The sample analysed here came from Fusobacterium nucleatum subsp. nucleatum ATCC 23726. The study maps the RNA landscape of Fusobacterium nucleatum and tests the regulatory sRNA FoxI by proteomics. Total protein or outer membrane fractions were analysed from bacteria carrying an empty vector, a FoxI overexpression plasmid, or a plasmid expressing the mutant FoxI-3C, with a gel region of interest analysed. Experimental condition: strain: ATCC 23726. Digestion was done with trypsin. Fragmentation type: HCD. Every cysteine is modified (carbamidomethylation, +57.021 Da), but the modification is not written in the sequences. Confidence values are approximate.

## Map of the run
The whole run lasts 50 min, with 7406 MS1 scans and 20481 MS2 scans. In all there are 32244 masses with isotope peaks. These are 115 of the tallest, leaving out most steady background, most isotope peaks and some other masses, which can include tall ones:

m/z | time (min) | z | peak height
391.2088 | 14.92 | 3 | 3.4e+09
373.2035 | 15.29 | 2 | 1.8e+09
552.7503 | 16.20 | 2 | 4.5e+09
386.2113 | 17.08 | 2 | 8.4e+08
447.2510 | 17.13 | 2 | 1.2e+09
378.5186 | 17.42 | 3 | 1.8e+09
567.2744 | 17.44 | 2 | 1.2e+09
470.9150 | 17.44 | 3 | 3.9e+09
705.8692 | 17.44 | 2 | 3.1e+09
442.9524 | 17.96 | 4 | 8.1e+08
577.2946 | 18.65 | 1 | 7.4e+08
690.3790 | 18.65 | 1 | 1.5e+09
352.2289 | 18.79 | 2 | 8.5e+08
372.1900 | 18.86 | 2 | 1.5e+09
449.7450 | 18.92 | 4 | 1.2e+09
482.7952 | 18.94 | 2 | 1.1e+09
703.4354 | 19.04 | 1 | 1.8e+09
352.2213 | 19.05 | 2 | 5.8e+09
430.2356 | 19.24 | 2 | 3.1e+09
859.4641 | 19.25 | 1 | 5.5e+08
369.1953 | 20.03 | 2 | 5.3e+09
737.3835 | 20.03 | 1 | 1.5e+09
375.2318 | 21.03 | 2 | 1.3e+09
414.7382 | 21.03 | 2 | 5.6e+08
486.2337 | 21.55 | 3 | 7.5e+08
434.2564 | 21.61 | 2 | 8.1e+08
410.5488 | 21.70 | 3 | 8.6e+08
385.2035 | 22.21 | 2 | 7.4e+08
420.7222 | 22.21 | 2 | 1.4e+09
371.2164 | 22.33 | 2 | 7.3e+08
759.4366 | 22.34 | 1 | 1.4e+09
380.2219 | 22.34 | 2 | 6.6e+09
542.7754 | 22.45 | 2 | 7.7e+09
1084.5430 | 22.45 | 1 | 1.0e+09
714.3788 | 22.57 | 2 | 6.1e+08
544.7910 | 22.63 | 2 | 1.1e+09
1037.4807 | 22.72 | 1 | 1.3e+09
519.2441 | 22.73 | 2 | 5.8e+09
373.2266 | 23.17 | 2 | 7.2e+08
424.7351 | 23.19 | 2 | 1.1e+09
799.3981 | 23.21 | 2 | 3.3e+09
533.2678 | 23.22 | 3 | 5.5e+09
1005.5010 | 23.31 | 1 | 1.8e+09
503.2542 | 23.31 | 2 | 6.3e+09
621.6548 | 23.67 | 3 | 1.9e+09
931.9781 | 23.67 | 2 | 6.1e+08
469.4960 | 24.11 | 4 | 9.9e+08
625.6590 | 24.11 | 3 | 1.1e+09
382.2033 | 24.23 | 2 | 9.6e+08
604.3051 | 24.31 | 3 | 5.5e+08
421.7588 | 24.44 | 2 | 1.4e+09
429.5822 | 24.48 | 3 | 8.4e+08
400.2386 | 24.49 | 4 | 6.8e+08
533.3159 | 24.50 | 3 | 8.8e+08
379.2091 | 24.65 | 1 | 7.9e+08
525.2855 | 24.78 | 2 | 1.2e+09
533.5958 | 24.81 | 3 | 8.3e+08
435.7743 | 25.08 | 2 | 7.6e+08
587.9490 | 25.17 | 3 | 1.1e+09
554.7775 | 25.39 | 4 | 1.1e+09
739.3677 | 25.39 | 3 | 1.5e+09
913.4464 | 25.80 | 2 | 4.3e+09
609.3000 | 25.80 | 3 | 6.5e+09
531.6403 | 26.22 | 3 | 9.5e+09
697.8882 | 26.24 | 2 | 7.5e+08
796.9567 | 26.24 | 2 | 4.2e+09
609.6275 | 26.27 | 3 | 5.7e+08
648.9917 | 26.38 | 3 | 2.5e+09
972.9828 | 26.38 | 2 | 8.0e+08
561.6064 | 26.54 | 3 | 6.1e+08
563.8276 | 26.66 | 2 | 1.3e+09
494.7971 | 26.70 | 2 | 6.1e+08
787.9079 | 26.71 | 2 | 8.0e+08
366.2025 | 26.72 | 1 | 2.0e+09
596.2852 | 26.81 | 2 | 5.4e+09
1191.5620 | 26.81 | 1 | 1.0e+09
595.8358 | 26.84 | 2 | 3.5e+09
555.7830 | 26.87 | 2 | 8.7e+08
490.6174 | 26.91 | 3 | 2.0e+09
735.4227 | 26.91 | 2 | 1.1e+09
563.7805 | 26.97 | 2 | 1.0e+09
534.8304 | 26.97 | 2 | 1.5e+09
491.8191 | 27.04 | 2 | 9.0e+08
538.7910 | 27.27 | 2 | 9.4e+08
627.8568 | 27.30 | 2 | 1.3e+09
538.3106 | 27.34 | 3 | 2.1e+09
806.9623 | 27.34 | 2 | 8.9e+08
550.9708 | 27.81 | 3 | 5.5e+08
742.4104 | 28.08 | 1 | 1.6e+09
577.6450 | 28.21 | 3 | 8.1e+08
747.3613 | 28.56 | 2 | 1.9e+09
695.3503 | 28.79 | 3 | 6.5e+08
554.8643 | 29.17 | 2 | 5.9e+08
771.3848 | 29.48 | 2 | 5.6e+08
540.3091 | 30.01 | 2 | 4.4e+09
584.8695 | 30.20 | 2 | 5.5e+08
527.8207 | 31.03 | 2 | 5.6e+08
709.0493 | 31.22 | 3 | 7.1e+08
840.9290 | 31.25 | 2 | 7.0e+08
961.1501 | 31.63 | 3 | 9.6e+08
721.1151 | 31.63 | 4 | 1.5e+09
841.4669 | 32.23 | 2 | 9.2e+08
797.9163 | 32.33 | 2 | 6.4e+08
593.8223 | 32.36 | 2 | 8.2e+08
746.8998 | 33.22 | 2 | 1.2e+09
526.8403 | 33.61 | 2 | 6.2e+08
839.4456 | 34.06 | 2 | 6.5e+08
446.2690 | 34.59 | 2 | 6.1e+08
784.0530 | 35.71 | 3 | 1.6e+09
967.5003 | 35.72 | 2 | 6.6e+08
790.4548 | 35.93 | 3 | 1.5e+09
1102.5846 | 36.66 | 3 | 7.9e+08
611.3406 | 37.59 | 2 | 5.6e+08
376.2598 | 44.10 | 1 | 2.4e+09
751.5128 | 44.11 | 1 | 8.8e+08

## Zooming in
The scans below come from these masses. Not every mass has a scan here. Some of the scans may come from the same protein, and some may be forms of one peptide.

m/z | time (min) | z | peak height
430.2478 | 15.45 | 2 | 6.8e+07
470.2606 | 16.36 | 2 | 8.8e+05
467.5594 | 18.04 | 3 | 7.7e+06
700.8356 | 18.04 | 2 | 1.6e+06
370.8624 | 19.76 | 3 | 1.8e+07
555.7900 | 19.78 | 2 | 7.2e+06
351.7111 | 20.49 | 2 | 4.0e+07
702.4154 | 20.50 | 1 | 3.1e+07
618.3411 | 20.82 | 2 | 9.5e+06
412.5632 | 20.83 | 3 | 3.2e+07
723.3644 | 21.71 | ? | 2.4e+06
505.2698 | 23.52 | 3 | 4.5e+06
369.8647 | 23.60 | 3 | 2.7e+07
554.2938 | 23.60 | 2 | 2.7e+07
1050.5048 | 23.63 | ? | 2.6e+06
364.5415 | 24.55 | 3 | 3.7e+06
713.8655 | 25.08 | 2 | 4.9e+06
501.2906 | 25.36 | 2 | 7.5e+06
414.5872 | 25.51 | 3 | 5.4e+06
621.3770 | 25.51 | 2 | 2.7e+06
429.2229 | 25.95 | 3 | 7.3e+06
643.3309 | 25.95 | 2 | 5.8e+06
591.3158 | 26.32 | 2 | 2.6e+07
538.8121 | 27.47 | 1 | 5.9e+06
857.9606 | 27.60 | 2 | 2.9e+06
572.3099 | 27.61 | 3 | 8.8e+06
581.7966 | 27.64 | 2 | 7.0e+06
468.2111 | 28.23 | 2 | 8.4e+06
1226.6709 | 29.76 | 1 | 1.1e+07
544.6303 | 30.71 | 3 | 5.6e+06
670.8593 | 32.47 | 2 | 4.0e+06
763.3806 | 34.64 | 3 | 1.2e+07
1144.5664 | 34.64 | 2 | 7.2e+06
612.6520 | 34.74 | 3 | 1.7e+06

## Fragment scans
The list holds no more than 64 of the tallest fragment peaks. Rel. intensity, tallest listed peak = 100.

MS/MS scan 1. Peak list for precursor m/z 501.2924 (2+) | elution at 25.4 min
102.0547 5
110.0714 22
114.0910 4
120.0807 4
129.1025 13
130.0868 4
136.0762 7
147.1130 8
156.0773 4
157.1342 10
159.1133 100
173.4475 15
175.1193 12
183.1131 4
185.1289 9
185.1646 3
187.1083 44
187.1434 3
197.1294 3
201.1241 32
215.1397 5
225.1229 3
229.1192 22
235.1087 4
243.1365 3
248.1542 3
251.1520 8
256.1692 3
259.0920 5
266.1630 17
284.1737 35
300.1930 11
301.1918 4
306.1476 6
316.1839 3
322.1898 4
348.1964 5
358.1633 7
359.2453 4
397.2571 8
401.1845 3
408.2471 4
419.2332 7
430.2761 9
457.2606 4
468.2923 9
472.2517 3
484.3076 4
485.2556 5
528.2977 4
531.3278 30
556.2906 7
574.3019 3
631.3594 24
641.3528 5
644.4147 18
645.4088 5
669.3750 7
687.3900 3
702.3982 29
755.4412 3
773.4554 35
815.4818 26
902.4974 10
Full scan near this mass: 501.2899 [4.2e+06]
Annotation: 110.0714 is imm. H | 129.1025 is y1-H2O | 130.0868 is y1-NH3 | 136.0762 is imm. Y | 147.1130 is y1 | 157.1342 is internal LA-CO | 159.1133 is a2 | 185.1289 is internal LA | 187.1083 is b2 | 235.1087 is internal AY | 251.1520 is internal LH | 266.1630 is y2-H2O | 284.1737 is y2 | 300.1930 is b3 | 306.1476 is internal AYA | 316.1839 is y5++ | 322.1898 is internal ALH | 348.1964 is internal LAY | 397.2571 is y3 | 408.2471 is y7++ | 419.2332 is b8-H2O++ | 468.2923 is y4 | 485.2556 is internal YALH | 631.3594 is y5 | 702.3982 is y6 | 815.4818 is y7
Candidate: SVLAYALHK (50%) or SVLAYAIHK (50%)
The sequence fits with Ile and with Leu.

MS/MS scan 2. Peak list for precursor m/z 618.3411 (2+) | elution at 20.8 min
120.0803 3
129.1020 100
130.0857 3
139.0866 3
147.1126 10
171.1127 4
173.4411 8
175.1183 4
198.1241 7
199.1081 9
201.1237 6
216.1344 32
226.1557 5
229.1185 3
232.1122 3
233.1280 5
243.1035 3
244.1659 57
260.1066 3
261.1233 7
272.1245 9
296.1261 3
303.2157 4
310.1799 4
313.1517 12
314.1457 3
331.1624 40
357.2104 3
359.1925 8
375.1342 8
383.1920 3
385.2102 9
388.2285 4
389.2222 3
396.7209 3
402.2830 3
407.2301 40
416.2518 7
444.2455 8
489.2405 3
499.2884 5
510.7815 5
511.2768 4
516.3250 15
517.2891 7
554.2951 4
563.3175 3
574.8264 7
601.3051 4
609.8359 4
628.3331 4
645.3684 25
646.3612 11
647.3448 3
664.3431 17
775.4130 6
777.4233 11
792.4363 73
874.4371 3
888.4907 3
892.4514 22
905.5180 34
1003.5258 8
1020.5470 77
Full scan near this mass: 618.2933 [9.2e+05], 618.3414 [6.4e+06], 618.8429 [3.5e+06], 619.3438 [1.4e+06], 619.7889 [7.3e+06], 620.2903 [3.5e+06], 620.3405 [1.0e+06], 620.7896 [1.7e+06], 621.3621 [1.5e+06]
Annotation: 120.0803 is imm. F | 129.1020 is y1-H2O | 130.0857 is y1-NH3 | 147.1126 is y1 | 198.1241 is b2-H2O | 199.1081 is b2-NH3 | 201.1237 is internal DI-CO | 216.1344 is b2 | 229.1185 is internal DI | 303.2157 is y2 | 313.1517 is b3-H2O | 331.1624 is b3 | 357.2104 is internal KDI | 396.7209 is y6++ | 402.2830 is y3 | 416.2518 is a4 | 444.2455 is b4 | 510.7815 is y8++ | 516.3250 is y4 | 574.8264 is y9++ | 645.3684 is y5 | 775.4130 is y6-NH3 | 792.4363 is y6 | 888.4907 is y7-NH3 | 905.5180 is y7 | 1003.5258 is y8-NH3 | 1020.5470 is y8
Candidate: SKDIFENVRK (99%)

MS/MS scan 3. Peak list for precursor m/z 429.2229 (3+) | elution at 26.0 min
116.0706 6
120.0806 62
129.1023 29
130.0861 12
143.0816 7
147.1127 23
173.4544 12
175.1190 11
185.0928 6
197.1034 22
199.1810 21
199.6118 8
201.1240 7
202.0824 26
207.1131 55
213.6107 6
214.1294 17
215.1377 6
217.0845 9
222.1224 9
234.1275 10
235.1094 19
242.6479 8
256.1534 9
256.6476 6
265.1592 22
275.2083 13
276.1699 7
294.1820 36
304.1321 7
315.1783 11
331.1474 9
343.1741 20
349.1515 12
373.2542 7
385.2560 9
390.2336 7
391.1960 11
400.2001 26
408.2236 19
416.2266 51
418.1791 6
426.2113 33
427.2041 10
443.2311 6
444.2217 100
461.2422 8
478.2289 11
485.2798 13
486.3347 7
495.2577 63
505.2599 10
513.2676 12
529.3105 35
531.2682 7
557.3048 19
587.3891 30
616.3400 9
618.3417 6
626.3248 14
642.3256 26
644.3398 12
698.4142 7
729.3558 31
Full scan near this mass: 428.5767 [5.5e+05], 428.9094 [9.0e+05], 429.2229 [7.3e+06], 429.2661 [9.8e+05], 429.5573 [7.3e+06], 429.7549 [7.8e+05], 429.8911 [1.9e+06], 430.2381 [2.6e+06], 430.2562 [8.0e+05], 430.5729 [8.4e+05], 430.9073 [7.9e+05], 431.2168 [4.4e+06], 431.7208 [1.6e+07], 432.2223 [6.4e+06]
Annotation: 120.0806 is imm. F | 129.1023 is y1-H2O | 130.0861 is y1-NH3 | 147.1127 is y1 | 197.1034 is b2-NH3 | 201.1240 is internal IS | 202.0824 is internal SN | 207.1131 is internal SF-CO | 213.6107 is b4-H2O++ | 214.1294 is b2 | 215.1377 is internal TI | 235.1094 is internal SF | 276.1699 is y2-H2O | 294.1820 is y2 | 315.1783 is a3 | 343.1741 is b3 | 349.1515 is internal FSN | 391.1960 is y3-NH3 | 408.2236 is y3 | 416.2266 is a4 | 426.2113 is b4-H2O | 444.2217 is b4 | 478.2289 is y4-NH3 | 495.2577 is y4 | 529.3105 is a5 | 557.3048 is b5 | 616.3400 is a6 | 626.3248 is b6-H2O | 642.3256 is y5 | 644.3398 is b6 | 729.3558 is y6
Candidate: GRETISFSNFK (99%)

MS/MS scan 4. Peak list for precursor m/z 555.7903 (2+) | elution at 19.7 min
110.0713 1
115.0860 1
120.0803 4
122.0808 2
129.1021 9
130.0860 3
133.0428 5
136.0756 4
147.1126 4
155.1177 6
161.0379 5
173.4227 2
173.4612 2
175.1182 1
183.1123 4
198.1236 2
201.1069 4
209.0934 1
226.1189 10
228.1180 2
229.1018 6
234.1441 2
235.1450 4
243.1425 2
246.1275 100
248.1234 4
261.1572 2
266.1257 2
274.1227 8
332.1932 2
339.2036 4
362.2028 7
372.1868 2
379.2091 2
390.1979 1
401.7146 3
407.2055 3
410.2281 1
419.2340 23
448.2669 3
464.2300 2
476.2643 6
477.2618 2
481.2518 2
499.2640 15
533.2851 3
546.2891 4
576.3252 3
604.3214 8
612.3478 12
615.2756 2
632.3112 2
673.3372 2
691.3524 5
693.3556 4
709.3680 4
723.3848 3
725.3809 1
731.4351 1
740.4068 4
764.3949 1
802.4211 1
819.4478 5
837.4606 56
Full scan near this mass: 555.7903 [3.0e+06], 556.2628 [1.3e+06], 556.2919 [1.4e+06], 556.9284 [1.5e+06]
Annotation: 110.0713 is imm. H | 129.1021 is y1-H2O | 130.0860 is y1-NH3 | 133.0428 is a1 | 147.1126 is y1 | 198.1236 is internal PQ-CO | 226.1189 is internal PQ | 234.1441 is y2 | 246.1275 is a2 | 266.1257 is internal HGA | 274.1227 is b2 | 339.2036 is internal IPQ | 362.2028 is y4 | 379.2091 is internal QIH | 410.2281 is y8-H2O++ | 419.2340 is y8++ | 476.2643 is internal PQIH | 481.2518 is y5-H2O | 499.2640 is y5 | 533.2851 is internal PQIHG | 604.3214 is internal PQIHGA | 612.3478 is y6 | 723.3848 is y7-NH3 | 740.4068 is y7 | 819.4478 is y8-H2O | 837.4606 is y8
Candidate: CIPQIHGASK (99%)
Likely interfering peptide: NKADGENSSAFGVENK [z=3] - 261.1572 is y2 | 390.1979 is y3 | 546.2891 is y5 | 615.2756 is b6 | 693.3556 is y6 | 764.3949 is y7

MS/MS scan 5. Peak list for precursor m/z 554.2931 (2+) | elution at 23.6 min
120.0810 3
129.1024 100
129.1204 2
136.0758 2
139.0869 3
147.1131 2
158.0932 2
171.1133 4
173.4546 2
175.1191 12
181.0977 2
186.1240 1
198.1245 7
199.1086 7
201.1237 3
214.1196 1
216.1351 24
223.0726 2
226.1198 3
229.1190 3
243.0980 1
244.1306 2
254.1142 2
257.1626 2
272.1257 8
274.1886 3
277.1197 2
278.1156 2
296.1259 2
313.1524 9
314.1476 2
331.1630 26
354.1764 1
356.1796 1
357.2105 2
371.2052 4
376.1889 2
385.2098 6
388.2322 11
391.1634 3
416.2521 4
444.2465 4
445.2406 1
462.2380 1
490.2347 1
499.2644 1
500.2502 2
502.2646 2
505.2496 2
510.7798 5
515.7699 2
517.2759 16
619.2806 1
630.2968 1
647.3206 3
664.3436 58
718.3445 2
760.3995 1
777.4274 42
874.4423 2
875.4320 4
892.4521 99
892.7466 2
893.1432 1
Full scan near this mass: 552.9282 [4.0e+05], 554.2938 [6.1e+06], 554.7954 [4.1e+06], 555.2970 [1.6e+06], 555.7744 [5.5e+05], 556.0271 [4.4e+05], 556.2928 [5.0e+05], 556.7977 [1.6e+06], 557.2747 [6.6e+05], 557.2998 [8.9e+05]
Compared with scan 2, the neutral mass is about 128.10 Da lighter. Shared peaks include scan 2's b2, b3 and b4. Moved by the same mass: that scan's y2 to 175.1191 (y1 here), y3 to 274.1886 (y2 here), y4 to 388.2322 (y3 here), y5 to 517.2759 (y4 here), y6 to 664.3436 (y5 here).
Annotation: 120.0810 is imm. F | 158.0932 is y1-NH3 | 175.1191 is y1 | 186.1240 is internal NV-CO | 198.1245 is b2-H2O | 199.1086 is b2-NH3 | 201.1237 is internal DI-CO | 214.1196 is internal NV | 216.1351 is b2 | 229.1190 is internal DI | 244.1306 is internal KD | 257.1626 is y2-NH3 | 274.1886 is y2 | 277.1197 is internal FE | 313.1524 is b3-H2O | 331.1630 is b3 | 371.2052 is y3-NH3 | 376.1889 is internal DIF | 388.2322 is y3 | 391.1634 is internal FEN | 416.2521 is a4 | 444.2465 is b4 | 490.2347 is internal FENV | 499.2644 is y4-H2O | 500.2502 is y4-NH3 | 502.2646 is y8-NH3++ | 510.7798 is y8++ | 517.2759 is y4 | 647.3206 is y5-NH3 | 664.3436 is y5 | 760.3995 is y6-NH3 | 777.4274 is y6 | 874.4423 is y7-H2O | 875.4320 is y7-NH3 | 892.4521 is y7
Candidate: SKDIFENVR (99%)

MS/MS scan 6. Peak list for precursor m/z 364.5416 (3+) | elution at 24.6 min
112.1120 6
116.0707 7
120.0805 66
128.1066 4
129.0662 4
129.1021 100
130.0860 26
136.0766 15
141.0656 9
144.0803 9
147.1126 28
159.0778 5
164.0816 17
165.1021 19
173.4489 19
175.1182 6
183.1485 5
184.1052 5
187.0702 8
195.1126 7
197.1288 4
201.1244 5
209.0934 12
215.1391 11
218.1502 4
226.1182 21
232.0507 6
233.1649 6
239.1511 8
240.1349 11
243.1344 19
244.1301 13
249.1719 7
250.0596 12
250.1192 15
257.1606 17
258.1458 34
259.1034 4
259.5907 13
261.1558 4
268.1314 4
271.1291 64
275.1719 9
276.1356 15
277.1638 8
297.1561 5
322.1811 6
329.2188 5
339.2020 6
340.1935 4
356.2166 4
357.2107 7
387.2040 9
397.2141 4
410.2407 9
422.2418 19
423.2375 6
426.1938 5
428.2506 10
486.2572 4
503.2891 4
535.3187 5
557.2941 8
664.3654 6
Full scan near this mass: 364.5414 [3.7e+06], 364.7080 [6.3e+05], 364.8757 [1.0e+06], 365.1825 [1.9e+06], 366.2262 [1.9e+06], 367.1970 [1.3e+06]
Annotation: 120.0805 is imm. F | 129.1021 is y1-H2O | 130.0860 is y1-NH3 | 147.1126 is y1 | 159.0778 is a2 | 187.0702 is b2 | 257.1606 is y2-H2O | 258.1458 is y2-NH3 | 275.1719 is y2 | 297.1561 is b3-H2O | 356.2166 is internal IEI | 357.2107 is internal DKI | 410.2407 is b4-H2O | 422.2418 is y3 | 428.2506 is b4 | 486.2572 is internal DKIE | 503.2891 is internal IEIF | 535.3187 is y4 | 557.2941 is b5 | 664.3654 is y5
Candidate: ADKIEIFQK (99%)

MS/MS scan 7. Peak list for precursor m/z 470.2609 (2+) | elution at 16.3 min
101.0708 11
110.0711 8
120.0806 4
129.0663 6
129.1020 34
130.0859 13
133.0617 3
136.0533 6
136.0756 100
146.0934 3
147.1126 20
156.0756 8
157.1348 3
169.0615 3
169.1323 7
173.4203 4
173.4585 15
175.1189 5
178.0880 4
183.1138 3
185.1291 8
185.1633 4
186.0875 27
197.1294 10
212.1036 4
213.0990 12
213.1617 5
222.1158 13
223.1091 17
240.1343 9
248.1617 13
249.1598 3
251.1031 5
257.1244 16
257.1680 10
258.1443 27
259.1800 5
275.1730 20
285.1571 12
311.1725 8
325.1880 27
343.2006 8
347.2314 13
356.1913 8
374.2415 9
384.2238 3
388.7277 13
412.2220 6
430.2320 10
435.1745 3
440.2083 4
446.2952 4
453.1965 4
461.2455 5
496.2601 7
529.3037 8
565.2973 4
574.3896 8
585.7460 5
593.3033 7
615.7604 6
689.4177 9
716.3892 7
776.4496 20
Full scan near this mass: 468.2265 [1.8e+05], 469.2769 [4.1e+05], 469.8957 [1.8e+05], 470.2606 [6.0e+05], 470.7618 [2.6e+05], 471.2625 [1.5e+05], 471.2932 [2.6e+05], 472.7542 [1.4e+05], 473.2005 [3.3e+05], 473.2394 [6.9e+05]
Annotation: 129.1020 is y1-H2O | 130.0859 is y1-NH3 | 136.0756 is imm. Y | 147.1126 is y1 | 223.1091 is a2 | 248.1617 is y2 | 251.1031 is b2 | 347.2314 is y3 | 388.7277 is y7++ | 430.2320 is internal SDKV | 446.2952 is y4 | 565.2973 is a5 | 574.3896 is y5 | 593.3033 is b5 | 689.4177 is y6 | 776.4496 is y7
Candidate: YSDKVVTK (99%)

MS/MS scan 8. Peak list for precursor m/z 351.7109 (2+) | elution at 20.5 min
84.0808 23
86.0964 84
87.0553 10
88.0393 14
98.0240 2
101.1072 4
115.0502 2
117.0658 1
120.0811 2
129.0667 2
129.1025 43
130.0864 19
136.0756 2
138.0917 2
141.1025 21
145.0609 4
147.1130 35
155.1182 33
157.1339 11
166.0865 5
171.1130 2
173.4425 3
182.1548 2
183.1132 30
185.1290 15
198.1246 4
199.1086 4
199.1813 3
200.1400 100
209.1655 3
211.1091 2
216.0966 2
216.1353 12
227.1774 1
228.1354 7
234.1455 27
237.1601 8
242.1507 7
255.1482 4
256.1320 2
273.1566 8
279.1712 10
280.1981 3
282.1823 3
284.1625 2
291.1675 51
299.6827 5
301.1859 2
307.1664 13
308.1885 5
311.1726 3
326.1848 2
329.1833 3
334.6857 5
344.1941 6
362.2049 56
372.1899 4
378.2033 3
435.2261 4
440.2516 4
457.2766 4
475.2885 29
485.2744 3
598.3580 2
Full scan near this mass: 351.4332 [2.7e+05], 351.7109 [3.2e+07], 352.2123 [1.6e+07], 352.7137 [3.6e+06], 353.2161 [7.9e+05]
Annotation: 84.0808 is imm. K-NH3 | 86.0964 is imm. L/I | 87.0553 is a1 | 101.1072 is imm. K | 117.0658 is internal GS-CO | 129.0667 is internal AG | 129.1025 is y1-H2O | 130.0864 is y1-NH3 | 145.0609 is internal GS | 147.1130 is y1 | 157.1339 is internal LA-CO | 185.1290 is internal LA | 199.1813 is internal IL-CO | 200.1400 is a2 | 211.1091 is b2-NH3 | 216.0966 is internal AGS | 216.1353 is y2-H2O | 227.1774 is internal IL | 228.1354 is b2 | 234.1455 is y2 | 242.1507 is internal LAG | 273.1566 is y3-H2O | 291.1675 is y3 | 329.1833 is internal LAGS | 344.1941 is y4-H2O | 362.2049 is y4 | 457.2766 is y5-H2O | 475.2885 is y5
Candidate: NILAGSK (99%)

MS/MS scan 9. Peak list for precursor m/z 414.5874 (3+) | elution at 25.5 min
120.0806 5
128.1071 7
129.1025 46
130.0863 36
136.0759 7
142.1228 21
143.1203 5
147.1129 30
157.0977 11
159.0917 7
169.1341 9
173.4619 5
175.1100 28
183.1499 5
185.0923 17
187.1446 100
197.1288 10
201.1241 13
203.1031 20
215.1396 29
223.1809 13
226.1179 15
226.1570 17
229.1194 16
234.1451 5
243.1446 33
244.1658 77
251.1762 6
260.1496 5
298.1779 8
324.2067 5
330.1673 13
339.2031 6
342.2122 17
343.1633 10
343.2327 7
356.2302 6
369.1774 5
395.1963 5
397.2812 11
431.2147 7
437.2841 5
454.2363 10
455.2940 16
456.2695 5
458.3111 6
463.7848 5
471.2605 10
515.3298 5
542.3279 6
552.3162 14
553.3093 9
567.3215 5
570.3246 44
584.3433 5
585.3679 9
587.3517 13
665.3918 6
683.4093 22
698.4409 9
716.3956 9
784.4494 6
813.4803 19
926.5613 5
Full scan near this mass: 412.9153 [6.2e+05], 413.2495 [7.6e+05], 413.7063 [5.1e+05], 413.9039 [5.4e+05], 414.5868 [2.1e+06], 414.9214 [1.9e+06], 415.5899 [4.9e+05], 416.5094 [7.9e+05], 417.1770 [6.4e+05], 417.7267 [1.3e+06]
Annotation: 129.1025 is y1-H2O | 130.0863 is y1-NH3 | 147.1129 is y1 | 187.1446 is a2 | 197.1288 is b2-H2O | 215.1396 is b2 | 244.1658 is y2 | 298.1779 is b3-H2O | 330.1673 is internal TLD | 342.2122 is internal NKV | 343.2327 is y3 | 356.2302 is internal LNK | 431.2147 is internal TTLD | 455.2940 is internal LNKV | 463.7848 is y8++ | 585.3679 is y5 | 813.4803 is y7 | 926.5613 is y8
Candidate: ITTLDLNKVPK (99%)

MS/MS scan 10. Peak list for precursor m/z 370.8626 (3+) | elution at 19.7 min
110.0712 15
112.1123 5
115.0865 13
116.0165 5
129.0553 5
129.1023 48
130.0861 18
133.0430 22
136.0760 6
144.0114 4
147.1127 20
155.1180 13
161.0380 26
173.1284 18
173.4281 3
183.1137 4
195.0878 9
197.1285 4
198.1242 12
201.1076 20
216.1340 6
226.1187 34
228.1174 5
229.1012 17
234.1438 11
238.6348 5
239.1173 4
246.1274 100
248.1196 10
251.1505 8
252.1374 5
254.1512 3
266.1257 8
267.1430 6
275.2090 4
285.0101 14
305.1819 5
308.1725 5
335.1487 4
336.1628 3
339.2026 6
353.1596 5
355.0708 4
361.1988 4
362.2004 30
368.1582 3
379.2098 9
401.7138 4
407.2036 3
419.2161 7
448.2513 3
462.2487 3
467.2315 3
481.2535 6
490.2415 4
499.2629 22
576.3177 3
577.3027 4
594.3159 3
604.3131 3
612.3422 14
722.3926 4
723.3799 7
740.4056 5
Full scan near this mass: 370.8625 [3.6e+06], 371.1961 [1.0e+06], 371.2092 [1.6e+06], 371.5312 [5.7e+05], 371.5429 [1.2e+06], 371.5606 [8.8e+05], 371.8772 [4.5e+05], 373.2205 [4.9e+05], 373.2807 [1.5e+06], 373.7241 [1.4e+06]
The same neutral mass as scan 4, in a different charge state and at about the same time. Shared peaks include that scan's y1, y2, y4, y5, y6 and y7.
Annotation: 110.0712 is imm. H | 129.1023 is y1-H2O | 130.0861 is y1-NH3 | 133.0430 is a1 | 147.1127 is y1 | 195.0878 is internal HG | 198.1242 is internal PQ-CO | 216.1340 is y2-H2O | 226.1187 is internal PQ | 234.1438 is y2 | 246.1274 is a2 | 251.1505 is internal IH | 266.1257 is internal HGA | 305.1819 is y3 | 308.1725 is internal IHG | 339.2026 is internal IPQ | 353.1596 is b3-H2O | 362.2004 is y4 | 379.2098 is internal QIH | 481.2535 is y5-H2O | 499.2629 is y5 | 612.3422 is y6 | 722.3926 is y7-H2O | 723.3799 is y7-NH3 | 740.4056 is y7
Candidate: CIPQIHGASK (99%)

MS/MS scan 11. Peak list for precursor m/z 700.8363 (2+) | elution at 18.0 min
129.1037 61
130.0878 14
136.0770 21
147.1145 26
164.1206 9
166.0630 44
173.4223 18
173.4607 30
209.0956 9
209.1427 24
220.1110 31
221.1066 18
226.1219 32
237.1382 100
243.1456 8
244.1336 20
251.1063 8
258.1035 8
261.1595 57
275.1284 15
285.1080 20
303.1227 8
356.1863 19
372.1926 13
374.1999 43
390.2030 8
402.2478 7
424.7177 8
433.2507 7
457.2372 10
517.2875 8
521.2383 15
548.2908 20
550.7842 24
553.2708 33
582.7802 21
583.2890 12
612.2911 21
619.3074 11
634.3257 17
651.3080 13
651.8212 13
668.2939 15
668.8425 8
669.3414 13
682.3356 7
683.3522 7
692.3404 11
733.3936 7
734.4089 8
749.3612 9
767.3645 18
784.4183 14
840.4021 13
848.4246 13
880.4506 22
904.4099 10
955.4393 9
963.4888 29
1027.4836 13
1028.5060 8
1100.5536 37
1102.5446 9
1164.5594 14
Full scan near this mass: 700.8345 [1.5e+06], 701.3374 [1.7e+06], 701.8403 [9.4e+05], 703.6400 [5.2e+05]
Annotation: 129.1037 is y1-H2O | 130.0878 is y1-NH3 | 136.0770 is imm. Y | 147.1145 is y1 | 209.1427 is a2 | 237.1382 is b2 | 244.1336 is y2-NH3 | 261.1595 is y2 | 275.1284 is internal HH | 285.1080 is internal HM[Oxidation] | 356.1863 is b3-H2O | 372.1926 is y3-H2O | 374.1999 is b3 | 390.2030 is y3 | 424.7177 is b7++ | 457.2372 is b4-CH4SO | 521.2383 is b4 | 550.7842 is y9-CH4SO++ | 553.2708 is y4 | 582.7802 is y9++ | 619.3074 is y10-CH4SO++ | 634.3257 is b5 | 651.3080 is y10++ | 668.2939 is y5 | 668.8425 is p-CH4SO++ | 669.3414 is p-CH4SO++ isotope | 692.3404 is p-NH3++ | 733.3936 is b6 | 749.3612 is y6-H2O | 767.3645 is y6 | 784.4183 is b7-CH4SO | 848.4246 is b7 | 880.4506 is y7 | 963.4888 is y8-CH4SO | 1027.4836 is y8 | 1100.5536 is y9-CH4SO | 1164.5594 is y9
Candidate: VHHM[Oxidation]IVDYENK (99%)

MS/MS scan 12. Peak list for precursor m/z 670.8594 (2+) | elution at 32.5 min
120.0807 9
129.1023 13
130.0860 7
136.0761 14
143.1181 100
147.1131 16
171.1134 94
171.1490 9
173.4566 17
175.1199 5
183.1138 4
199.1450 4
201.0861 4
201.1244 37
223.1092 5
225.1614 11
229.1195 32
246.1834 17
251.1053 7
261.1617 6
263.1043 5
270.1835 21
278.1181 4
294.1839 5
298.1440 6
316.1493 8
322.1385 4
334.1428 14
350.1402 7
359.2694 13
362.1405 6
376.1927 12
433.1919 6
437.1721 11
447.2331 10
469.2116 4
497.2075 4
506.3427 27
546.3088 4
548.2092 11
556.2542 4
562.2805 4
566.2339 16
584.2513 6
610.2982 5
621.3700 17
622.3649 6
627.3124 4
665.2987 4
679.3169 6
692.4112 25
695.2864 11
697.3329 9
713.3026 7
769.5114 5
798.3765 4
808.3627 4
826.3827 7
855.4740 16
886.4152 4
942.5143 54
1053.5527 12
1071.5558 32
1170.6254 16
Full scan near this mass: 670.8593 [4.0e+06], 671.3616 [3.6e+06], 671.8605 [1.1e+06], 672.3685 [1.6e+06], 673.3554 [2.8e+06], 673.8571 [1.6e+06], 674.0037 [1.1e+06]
Annotation: 120.0807 is imm. F | 130.0860 is y1-NH3 | 136.0761 is imm. Y | 143.1181 is a2 | 147.1131 is y1 | 171.1134 is b2 | 199.1450 is internal VV | 201.1244 is internal VE-CO | 223.1092 is internal SY-CO | 229.1195 is internal VE | 246.1834 is y2 | 251.1053 is internal SY | 261.1617 is internal FL | 263.1043 is internal DF | 270.1835 is b3 | 334.1428 is internal ADF | 350.1402 is internal YAD | 359.2694 is y3 | 376.1927 is internal DFL | 437.1721 is internal SYAD | 447.2331 is internal ADFL | 497.2075 is internal YADF | 506.3427 is y4 | 621.3700 is y5 | 692.4112 is y6 | 855.4740 is y7 | 942.5143 is y8 | 1053.5527 is y9-H2O | 1071.5558 is y9 | 1170.6254 is y10
Candidate: AVVESYADFLVK (99%)

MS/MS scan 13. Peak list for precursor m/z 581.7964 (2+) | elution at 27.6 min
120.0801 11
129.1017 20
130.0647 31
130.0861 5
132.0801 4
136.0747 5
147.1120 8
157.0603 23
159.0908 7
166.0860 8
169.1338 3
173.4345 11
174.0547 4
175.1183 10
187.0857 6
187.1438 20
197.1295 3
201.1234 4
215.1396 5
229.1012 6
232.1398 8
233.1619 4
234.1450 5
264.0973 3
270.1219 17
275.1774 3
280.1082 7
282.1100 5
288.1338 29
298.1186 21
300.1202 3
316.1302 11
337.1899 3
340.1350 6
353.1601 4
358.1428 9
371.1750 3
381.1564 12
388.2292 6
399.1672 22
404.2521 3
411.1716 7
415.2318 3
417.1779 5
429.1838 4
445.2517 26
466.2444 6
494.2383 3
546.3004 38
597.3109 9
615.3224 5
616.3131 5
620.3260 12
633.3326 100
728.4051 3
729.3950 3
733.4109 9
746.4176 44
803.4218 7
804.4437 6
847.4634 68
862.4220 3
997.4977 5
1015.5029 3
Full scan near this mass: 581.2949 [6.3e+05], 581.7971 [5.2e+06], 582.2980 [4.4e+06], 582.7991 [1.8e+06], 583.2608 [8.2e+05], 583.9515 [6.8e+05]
Annotation: 159.0908 is imm. W | 175.1183 is y1 | 187.1438 is internal TL-CO | 197.1295 is internal TL-H2O | 201.1234 is internal LS | 215.1396 is internal TL | 232.1398 is y2 | 288.1338 is a2 | 298.1186 is b2-H2O | 316.1302 is b2 | 388.2292 is y4 | 399.1672 is b3-H2O | 415.2318 is y9-H2O++ | 417.1779 is b3 | 445.2517 is y5 | 546.3004 is y6 | 615.3224 is y7-H2O | 633.3326 is y7 | 728.4051 is y8-H2O | 729.3950 is y8-NH3 | 746.4176 is y8 | 847.4634 is y9
Candidate: EWTLSTGGVGR (99%)

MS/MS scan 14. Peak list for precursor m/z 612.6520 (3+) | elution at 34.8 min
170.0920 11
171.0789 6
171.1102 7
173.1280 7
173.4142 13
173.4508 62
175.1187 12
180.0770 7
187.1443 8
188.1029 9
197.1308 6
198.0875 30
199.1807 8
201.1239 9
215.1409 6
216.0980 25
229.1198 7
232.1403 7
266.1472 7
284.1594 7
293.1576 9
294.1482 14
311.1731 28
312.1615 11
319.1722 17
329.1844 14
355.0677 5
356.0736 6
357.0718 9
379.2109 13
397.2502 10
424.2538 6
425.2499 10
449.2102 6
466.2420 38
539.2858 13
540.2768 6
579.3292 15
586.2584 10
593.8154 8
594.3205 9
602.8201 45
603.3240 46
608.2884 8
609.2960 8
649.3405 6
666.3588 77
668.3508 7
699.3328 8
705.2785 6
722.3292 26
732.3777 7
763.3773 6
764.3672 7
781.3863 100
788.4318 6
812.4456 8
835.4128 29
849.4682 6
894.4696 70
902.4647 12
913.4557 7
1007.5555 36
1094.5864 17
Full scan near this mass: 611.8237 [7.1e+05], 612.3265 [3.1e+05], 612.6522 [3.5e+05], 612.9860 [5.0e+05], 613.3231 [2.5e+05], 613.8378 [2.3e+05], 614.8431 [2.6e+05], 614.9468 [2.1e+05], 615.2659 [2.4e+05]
Annotation: 171.1102 is b2 | 175.1187 is y1 | 232.1403 is y2 | 329.1844 is b6-NH3++ | 379.2109 is y3 | 608.2884 is y5 | 722.3292 is y6 | 788.4318 is b7 | 835.4128 is y7 | 902.4647 is b8
Candidate: GLFDKLNNVLNNDFGR (90%)

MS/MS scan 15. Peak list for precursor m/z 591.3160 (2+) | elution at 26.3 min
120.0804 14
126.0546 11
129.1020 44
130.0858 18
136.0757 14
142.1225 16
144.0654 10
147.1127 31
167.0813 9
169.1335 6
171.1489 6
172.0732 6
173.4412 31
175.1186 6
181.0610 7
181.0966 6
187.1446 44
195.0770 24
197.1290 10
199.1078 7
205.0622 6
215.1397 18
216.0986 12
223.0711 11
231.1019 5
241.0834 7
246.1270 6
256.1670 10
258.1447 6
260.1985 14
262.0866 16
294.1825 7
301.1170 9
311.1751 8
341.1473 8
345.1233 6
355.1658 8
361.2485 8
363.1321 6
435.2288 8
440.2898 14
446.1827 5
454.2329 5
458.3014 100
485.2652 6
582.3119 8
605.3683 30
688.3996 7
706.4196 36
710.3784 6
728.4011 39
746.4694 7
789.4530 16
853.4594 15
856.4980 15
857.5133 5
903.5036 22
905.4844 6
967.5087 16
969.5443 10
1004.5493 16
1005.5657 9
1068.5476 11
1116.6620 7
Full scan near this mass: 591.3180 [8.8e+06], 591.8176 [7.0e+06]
Annotation: 120.0804 is imm. F | 129.1020 is y1-H2O | 130.0858 is y1-NH3 | 147.1127 is y1 | 181.0966 is internal PT-H2O | 187.1446 is a2 | 197.1290 is b2-H2O | 199.1078 is internal PT | 215.1397 is b2 | 216.0986 is internal TN | 260.1985 is y2 | 262.0866 is internal NM[Oxidation] | 294.1825 is y5-H2O++ | 311.1751 is b3-H2O | 361.2485 is y3 | 440.2898 is y4-H2O | 458.3014 is y4 | 582.3119 is p-H2O++ | 605.3683 is y5 | 688.3996 is y6-H2O | 706.4196 is y6 | 789.4530 is y7-CH4SO | 853.4594 is y7 | 903.5036 is y8-CH4SO | 967.5087 is y8 | 1004.5493 is y9-CH4SO | 1068.5476 is y9
Candidate: ITNM[Oxidation]TFPTIK (99%)

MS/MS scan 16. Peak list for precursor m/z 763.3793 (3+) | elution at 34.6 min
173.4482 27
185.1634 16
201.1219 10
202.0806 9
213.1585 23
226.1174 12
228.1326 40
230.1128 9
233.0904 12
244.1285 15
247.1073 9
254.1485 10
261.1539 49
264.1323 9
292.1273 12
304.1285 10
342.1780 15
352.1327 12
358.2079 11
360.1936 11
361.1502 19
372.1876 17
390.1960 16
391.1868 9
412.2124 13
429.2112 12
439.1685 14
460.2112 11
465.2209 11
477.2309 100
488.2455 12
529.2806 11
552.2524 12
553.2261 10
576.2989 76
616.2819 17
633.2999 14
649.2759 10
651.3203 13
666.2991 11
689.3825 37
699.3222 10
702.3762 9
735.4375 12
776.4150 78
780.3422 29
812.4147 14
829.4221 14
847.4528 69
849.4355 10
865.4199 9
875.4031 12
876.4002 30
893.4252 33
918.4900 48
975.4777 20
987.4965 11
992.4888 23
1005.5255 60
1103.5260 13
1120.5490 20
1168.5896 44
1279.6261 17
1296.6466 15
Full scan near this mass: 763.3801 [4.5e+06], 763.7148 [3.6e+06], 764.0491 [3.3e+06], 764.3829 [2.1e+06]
Annotation: 185.1634 is internal IV-CO | 201.1219 is internal SL | 202.0806 is internal NS | 213.1585 is internal IV | 228.1326 is b3 | 230.1128 is y4-H2O++ | 244.1285 is y2-NH3 | 261.1539 is y2 | 264.1323 is internal QY-CO | 292.1273 is internal QY | 342.1780 is b4 | 352.1327 is internal GFM[Oxidation] | 360.1936 is internal M[Oxidation]IV | 372.1876 is y3-H2O | 390.1960 is y3 | 429.2112 is b5 | 439.1685 is internal SGFM[Oxidation] | 465.2209 is internal GFM[Oxidation]I | 477.2309 is y4 | 576.2989 is y5 | 633.2999 is b7 | 689.3825 is y6 | 776.4150 is y7 | 780.3422 is b8 | 829.4221 is b9-CH4SO | 847.4528 is y8 | 865.4199 is a9 | 875.4031 is b9-H2O | 876.4002 is b9-NH3 | 893.4252 is b9 | 918.4900 is y9 | 992.4888 is b10 | 1005.5255 is y10 | 1103.5260 is b11-NH3 | 1120.5490 is b11 | 1168.5896 is y11 | 1279.6261 is y12-NH3 | 1296.6466 is y12
Candidate: GGLNSGFM[Oxidation]IVQYSAASLVSENK (99%)

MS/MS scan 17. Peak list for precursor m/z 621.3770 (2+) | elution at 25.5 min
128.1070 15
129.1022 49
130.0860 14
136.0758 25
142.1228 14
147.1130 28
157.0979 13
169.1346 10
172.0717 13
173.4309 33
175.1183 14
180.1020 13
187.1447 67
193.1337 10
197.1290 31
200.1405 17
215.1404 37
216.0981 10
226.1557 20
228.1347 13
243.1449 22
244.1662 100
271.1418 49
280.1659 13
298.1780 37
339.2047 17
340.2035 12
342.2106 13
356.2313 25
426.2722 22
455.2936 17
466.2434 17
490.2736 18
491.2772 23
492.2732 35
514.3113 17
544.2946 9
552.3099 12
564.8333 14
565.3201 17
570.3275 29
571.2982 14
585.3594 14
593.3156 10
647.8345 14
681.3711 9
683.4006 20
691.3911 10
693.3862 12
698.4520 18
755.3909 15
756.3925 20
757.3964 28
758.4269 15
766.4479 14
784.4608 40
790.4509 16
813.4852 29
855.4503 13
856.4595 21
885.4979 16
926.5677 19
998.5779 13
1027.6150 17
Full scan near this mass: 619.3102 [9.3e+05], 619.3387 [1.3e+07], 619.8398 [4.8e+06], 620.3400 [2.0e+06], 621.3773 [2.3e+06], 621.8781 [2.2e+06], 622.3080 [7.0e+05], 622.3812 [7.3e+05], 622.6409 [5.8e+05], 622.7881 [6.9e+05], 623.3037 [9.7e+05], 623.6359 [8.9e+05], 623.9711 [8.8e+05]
The same neutral mass as scan 9, in a different charge state and at about the same time. The peaks in common include scan 9's b2, y1, y2, y7 and y8.
Annotation: 129.1022 is y1-H2O | 130.0860 is y1-NH3 | 147.1130 is y1 | 187.1447 is a2 | 197.1290 is b2-H2O | 215.1404 is b2 | 226.1557 is y2-H2O | 244.1662 is y2 | 298.1780 is b3-H2O | 356.2313 is internal LNK | 491.2772 is b9-NH3++ | 514.3113 is y9++ | 544.2946 is b5 | 564.8333 is y10++ | 698.4520 is y6 | 813.4852 is y7 | 926.5677 is y8 | 998.5779 is b9 | 1027.6150 is y9
Candidate: ITTLDLNKVPK (99%)

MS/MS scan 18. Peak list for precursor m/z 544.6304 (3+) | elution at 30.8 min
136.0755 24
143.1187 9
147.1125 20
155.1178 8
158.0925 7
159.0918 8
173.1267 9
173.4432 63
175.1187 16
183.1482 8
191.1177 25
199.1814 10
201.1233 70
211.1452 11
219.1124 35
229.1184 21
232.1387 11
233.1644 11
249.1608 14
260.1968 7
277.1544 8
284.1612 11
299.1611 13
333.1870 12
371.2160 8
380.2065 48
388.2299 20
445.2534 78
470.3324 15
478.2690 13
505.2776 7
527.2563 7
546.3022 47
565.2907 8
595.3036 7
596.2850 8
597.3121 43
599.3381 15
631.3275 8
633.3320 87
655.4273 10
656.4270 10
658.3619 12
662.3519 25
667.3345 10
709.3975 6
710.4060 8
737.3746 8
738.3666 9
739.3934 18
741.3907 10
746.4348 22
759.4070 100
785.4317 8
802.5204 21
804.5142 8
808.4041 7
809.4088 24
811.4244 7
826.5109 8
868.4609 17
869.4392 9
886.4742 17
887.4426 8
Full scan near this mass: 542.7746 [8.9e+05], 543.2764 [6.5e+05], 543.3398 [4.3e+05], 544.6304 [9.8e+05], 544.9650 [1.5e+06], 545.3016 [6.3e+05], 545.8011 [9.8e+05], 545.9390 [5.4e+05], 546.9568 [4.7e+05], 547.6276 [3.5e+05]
Against scan 13, the neutral mass is about 469.29 Da heavier. The peaks in common include scan 13's y1, y2, y4, y5, y6 and y7. Shifted by that mass: scan 13's b2 to 785.4317 (b6 here), b3 to 886.4742 (b7 here).
Annotation: 158.0925 is y1-NH3 | 159.0918 is imm. W | 175.1187 is y1 | 201.1233 is a2 | 229.1184 is b2 | 232.1387 is y2 | 388.2299 is y4 | 445.2534 is y5 | 546.3022 is y6 | 599.3381 is b5 | 633.3320 is y7 | 785.4317 is b6 | 868.4609 is b7-H2O | 869.4392 is b7-NH3 | 886.4742 is b7
Candidate: DIIKEWTLSTGGVGR (99%)

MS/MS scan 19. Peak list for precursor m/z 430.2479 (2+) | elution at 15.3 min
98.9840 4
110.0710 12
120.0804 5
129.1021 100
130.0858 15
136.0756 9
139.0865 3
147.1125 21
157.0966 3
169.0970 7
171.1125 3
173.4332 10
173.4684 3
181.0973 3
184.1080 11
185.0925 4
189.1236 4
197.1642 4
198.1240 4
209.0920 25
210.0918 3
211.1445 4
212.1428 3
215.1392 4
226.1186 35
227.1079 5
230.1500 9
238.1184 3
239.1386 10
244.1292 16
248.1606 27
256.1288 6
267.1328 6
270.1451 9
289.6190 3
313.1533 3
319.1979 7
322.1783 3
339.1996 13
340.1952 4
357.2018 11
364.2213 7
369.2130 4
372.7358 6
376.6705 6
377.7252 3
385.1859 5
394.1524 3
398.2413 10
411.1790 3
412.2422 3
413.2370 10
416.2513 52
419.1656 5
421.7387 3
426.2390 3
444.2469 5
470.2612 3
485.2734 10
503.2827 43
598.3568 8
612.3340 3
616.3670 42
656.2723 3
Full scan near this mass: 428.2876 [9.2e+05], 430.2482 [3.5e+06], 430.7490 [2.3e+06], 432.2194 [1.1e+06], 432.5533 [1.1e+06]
Annotation: 129.1021 is y1-H2O | 130.0858 is y1-NH3 | 147.1125 is y1 | 157.0966 is internal SP-CO | 169.0970 is internal PA | 185.0925 is internal SP | 226.1186 is b2-H2O | 230.1500 is y2-H2O | 238.1184 is internal SPA-H2O | 244.1292 is b2 | 248.1606 is y2 | 256.1288 is internal SPA | 270.1451 is internal PAT | 319.1979 is y3 | 339.1996 is b3-H2O | 364.2213 is y7-NH3++ | 369.2130 is internal LSPA | 372.7358 is y7++ | 398.2413 is y4-H2O | 416.2513 is y4 | 421.7387 is p-NH3++ | 426.2390 is b4-H2O | 444.2469 is b4 | 485.2734 is y5-H2O | 503.2827 is y5 | 598.3568 is y6-H2O | 612.3340 is b6 | 616.3670 is y6
Candidate: DKLSPATK (99%)

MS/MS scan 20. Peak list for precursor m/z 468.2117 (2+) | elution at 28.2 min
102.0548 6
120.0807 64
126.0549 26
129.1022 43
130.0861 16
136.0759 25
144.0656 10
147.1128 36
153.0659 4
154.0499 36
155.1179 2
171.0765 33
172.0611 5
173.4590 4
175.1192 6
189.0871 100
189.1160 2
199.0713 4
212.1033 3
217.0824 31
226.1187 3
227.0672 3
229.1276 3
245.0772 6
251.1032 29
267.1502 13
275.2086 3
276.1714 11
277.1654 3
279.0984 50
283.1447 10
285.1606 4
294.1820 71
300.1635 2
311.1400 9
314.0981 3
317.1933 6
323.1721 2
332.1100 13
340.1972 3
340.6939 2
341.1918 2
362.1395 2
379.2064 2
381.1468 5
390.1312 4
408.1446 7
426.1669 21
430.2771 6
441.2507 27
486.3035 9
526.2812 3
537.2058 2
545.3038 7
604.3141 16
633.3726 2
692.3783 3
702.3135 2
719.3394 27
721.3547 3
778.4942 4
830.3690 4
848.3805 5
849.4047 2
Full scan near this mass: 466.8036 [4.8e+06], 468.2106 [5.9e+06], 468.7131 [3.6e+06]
Annotation: 102.0548 is imm. E | 120.0807 is imm. F | 129.1022 is y1-H2O | 130.0861 is y1-NH3 | 136.0759 is imm. Y | 147.1128 is y1 | 189.0871 is a2 | 199.0713 is b2-H2O | 217.0824 is b2 | 227.0672 is internal ED-H2O | 245.0772 is internal ED | 251.1032 is internal DY-CO | 276.1714 is y2-H2O | 279.0984 is internal DY | 283.1447 is internal YF-CO | 294.1820 is y2 | 311.1400 is internal YF | 314.0981 is b3-H2O | 332.1100 is b3 | 426.1669 is internal DYF | 441.2507 is y3 | 604.3141 is y4 | 702.3135 is y5-NH3 | 719.3394 is y5 | 830.3690 is y6-H2O | 848.3805 is y6
Candidate: SEDYFFK (99%)

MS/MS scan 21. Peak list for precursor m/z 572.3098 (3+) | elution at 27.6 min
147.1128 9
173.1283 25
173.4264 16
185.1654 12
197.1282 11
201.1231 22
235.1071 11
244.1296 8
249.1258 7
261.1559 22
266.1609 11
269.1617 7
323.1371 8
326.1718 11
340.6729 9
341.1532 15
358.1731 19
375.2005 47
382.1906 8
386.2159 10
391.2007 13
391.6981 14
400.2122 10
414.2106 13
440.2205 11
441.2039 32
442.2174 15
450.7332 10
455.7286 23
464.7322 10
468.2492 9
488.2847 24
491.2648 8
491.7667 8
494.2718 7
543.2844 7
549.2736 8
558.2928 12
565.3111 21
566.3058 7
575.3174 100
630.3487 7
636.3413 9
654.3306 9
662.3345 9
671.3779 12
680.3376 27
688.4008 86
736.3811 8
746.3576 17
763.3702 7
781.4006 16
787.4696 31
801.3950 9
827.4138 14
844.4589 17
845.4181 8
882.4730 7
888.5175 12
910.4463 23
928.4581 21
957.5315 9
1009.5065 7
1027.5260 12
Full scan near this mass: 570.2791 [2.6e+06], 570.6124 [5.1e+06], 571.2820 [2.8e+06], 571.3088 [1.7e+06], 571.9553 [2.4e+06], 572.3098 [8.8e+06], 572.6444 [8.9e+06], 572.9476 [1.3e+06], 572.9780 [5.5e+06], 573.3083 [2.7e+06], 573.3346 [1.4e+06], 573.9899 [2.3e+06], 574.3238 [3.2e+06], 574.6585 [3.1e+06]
Annotation: 147.1128 is y1 | 173.1283 is internal TV-CO | 201.1231 is internal TV | 244.1296 is y2-NH3 | 249.1258 is internal FT | 261.1559 is y2 | 266.1609 is b2 | 340.6729 is b6++ | 358.1731 is y3-NH3 | 375.2005 is y3 | 414.2106 is b7++ | 455.7286 is b8-H2O++ | 464.7322 is b8++ | 488.2847 is y4 | 494.2718 is b4 | 558.2928 is y5-NH3 | 565.3111 is b5 | 566.3058 is p-H2O+++ | 575.3174 is y5 | 662.3345 is b6-H2O | 671.3779 is y6-NH3 | 680.3376 is b6 | 688.4008 is y6 | 787.4696 is y7 | 827.4138 is b7 | 888.5175 is y8 | 910.4463 is b8-H2O | 928.4581 is b8 | 1009.5065 is b9-H2O | 1027.5260 is b9
Candidate: HKDLADFTVISINNK (99%)

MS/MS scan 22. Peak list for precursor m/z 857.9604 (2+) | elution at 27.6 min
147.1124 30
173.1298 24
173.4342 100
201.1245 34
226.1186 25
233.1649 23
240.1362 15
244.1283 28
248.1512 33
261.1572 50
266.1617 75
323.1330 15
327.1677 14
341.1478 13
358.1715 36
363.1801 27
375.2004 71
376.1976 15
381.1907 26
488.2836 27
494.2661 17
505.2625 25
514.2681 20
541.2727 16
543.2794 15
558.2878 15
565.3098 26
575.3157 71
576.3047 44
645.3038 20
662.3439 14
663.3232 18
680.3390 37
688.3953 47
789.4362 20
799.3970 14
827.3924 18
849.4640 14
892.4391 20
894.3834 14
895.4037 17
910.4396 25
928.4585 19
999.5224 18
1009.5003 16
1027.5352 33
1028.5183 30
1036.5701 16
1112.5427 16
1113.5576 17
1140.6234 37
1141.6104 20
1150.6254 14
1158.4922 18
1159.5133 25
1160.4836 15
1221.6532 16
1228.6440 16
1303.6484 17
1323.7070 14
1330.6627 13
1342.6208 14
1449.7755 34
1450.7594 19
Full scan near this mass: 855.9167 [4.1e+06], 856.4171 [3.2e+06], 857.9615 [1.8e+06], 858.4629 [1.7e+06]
Same neutral mass as scan 21, at another charge and at about the same time. Shared peaks include that scan's b8, b9, y1, y2, y3, y4, y5 and y6.
Annotation: 147.1124 is y1 | 173.1298 is internal TV-CO | 201.1245 is internal TV | 244.1283 is y2-NH3 | 248.1512 is b2-H2O | 261.1572 is y2 | 266.1617 is b2 | 358.1715 is y3-NH3 | 363.1801 is b3-H2O | 375.2004 is y3 | 381.1907 is b3 | 488.2836 is y4 | 494.2661 is b4 | 505.2625 is b9-H2O++ | 514.2681 is b9++ | 558.2878 is y5-NH3 | 565.3098 is b5 | 575.3157 is y5 | 662.3439 is b12-NH3++ | 680.3390 is b6 | 688.3953 is y6 | 789.4362 is y14++ | 827.3924 is b7 | 910.4396 is b8-H2O | 928.4585 is b8 | 1009.5003 is b9-H2O | 1027.5352 is b9 | 1140.6234 is b10 | 1150.6254 is y10 | 1221.6532 is y11 | 1323.7070 is b12-NH3 | 1449.7755 is y13
Candidate: HKDLADFTVISINNK (99%)

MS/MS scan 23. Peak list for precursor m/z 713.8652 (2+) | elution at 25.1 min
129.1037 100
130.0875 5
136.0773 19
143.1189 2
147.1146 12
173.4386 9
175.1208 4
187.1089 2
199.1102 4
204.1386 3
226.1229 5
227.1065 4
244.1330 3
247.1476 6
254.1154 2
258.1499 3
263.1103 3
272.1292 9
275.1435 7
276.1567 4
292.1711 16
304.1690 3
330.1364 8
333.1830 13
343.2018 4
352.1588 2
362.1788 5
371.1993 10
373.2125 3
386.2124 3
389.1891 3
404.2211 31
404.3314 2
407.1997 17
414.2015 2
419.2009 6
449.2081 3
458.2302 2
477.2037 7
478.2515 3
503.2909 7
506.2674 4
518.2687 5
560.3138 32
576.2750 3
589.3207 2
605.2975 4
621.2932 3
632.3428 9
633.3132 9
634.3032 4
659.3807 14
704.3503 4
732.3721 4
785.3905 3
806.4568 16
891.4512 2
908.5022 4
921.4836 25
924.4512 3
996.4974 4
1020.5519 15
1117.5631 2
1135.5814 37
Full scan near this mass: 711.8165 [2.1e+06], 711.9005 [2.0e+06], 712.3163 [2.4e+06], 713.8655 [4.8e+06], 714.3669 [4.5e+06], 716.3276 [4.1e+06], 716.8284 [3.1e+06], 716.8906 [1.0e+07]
Annotation: 129.1037 is y1-H2O | 130.0875 is y1-NH3 | 136.0773 is imm. Y | 147.1146 is y1 | 244.1330 is internal KD | 247.1476 is internal FV | 258.1499 is y2-H2O | 275.1435 is b2-NH3 | 276.1567 is y2 | 292.1711 is b2 | 304.1690 is internal FVG | 330.1364 is internal DVD | 333.1830 is y3 | 343.2018 is internal KDV | 362.1788 is internal VDF | 386.2124 is y4-H2O | 389.1891 is b3-H2O | 404.2211 is y4 | 407.1997 is b3 | 419.2009 is internal DFVG | 458.2302 is internal KDVD | 477.2037 is internal DVDF | 503.2909 is y5 | 506.2674 is b4 | 560.3138 is y6 | 621.2932 is b5 | 632.3428 is y12++ | 659.3807 is y7 | 806.4568 is y8 | 921.4836 is y9 | 924.4512 is b8 | 1020.5519 is y10 | 1117.5631 is y11-H2O | 1135.5814 is y11
Candidate: YKDVDFVGVAGEK (99%)

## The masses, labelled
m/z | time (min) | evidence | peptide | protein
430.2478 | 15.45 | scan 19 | DKLSPATK | hutH1
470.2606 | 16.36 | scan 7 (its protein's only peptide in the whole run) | YSDKVVTK | rpsG (rests on one peptide)
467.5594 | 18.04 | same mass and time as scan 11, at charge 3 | VHHM[Oxidation]IVDYENK | xylR
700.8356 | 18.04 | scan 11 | VHHM[Oxidation]IVDYENK | xylR
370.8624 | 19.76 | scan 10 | CIPQIHGASK | hutH1
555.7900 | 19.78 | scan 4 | CIPQIHGASK | hutH1
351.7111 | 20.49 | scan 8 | NILAGSK | hutH1
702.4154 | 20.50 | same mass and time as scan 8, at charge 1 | NILAGSK | hutH1
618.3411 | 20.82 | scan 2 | SKDIFENVRK | hutH1
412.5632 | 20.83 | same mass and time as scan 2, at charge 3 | SKDIFENVRK | hutH1
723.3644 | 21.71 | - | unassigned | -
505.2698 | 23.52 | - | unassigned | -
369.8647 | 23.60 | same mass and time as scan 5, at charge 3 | SKDIFENVR | hutH1
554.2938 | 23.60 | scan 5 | SKDIFENVR | hutH1
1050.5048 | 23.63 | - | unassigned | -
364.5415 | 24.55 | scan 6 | ADKIEIFQK | a variant or close relative of asnS
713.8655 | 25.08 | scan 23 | YKDVDFVGVAGEK | lpxB
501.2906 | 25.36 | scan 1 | SVLAYALHK (I or L uncertain) | asnS
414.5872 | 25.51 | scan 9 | ITTLDLNKVPK | asnS
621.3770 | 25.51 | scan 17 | ITTLDLNKVPK | asnS
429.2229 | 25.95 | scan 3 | GRETISFSNFK | xylR
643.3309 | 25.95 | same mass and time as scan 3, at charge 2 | GRETISFSNFK | xylR
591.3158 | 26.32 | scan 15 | ITNM[Oxidation]TFPTIK | xylR
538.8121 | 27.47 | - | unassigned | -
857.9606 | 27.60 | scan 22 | HKDLADFTVISINNK | xylR
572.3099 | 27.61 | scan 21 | HKDLADFTVISINNK | xylR
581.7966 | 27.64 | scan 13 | EWTLSTGGVGR | xylR
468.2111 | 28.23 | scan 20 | SEDYFFK | xylR
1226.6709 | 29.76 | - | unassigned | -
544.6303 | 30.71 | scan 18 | DIIKEWTLSTGGVGR | xylR
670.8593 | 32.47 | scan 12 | AVVESYADFLVK | lpxB
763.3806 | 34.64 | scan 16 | GGLNSGFM[Oxidation]IVQYSAASLVSENK | hutH1
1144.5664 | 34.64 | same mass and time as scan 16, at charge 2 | GGLNSGFM[Oxidation]IVQYSAASLVSENK | hutH1
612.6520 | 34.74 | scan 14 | GLFDKLNNVLNNDFGR | asnS

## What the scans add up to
- Scans 1, 6, 9, 14 and 17: 4 peptides of Asparagine--tRNA ligase (asnS, Q8RH70) or of its close relatives.
- Scans 2, 4, 5, 8, 10, 16 and 19: 6 peptides of Histidine ammonia-lyase 1 (hutH1, Q8RFC2). These scans cover residues 264-270, 288-297, 380-401, 432-441 and 461-468 of its 516 residues.
- Scans 3, 11, 13, 15, 18, 20, 21 and 22: 7 peptides of ROK family protein (xylR, D5RDU4). These scans cover residues 77-86, 96-110, 242-256, 269-275, 279-289 and 388-398 of its 416 residues.
- Scans 12 and 23: 2 peptides of Lipid-A-disaccharide synthase (lpxB, D5RAK6). These scans cover residues 27-39 and 342-353 of its 356 residues.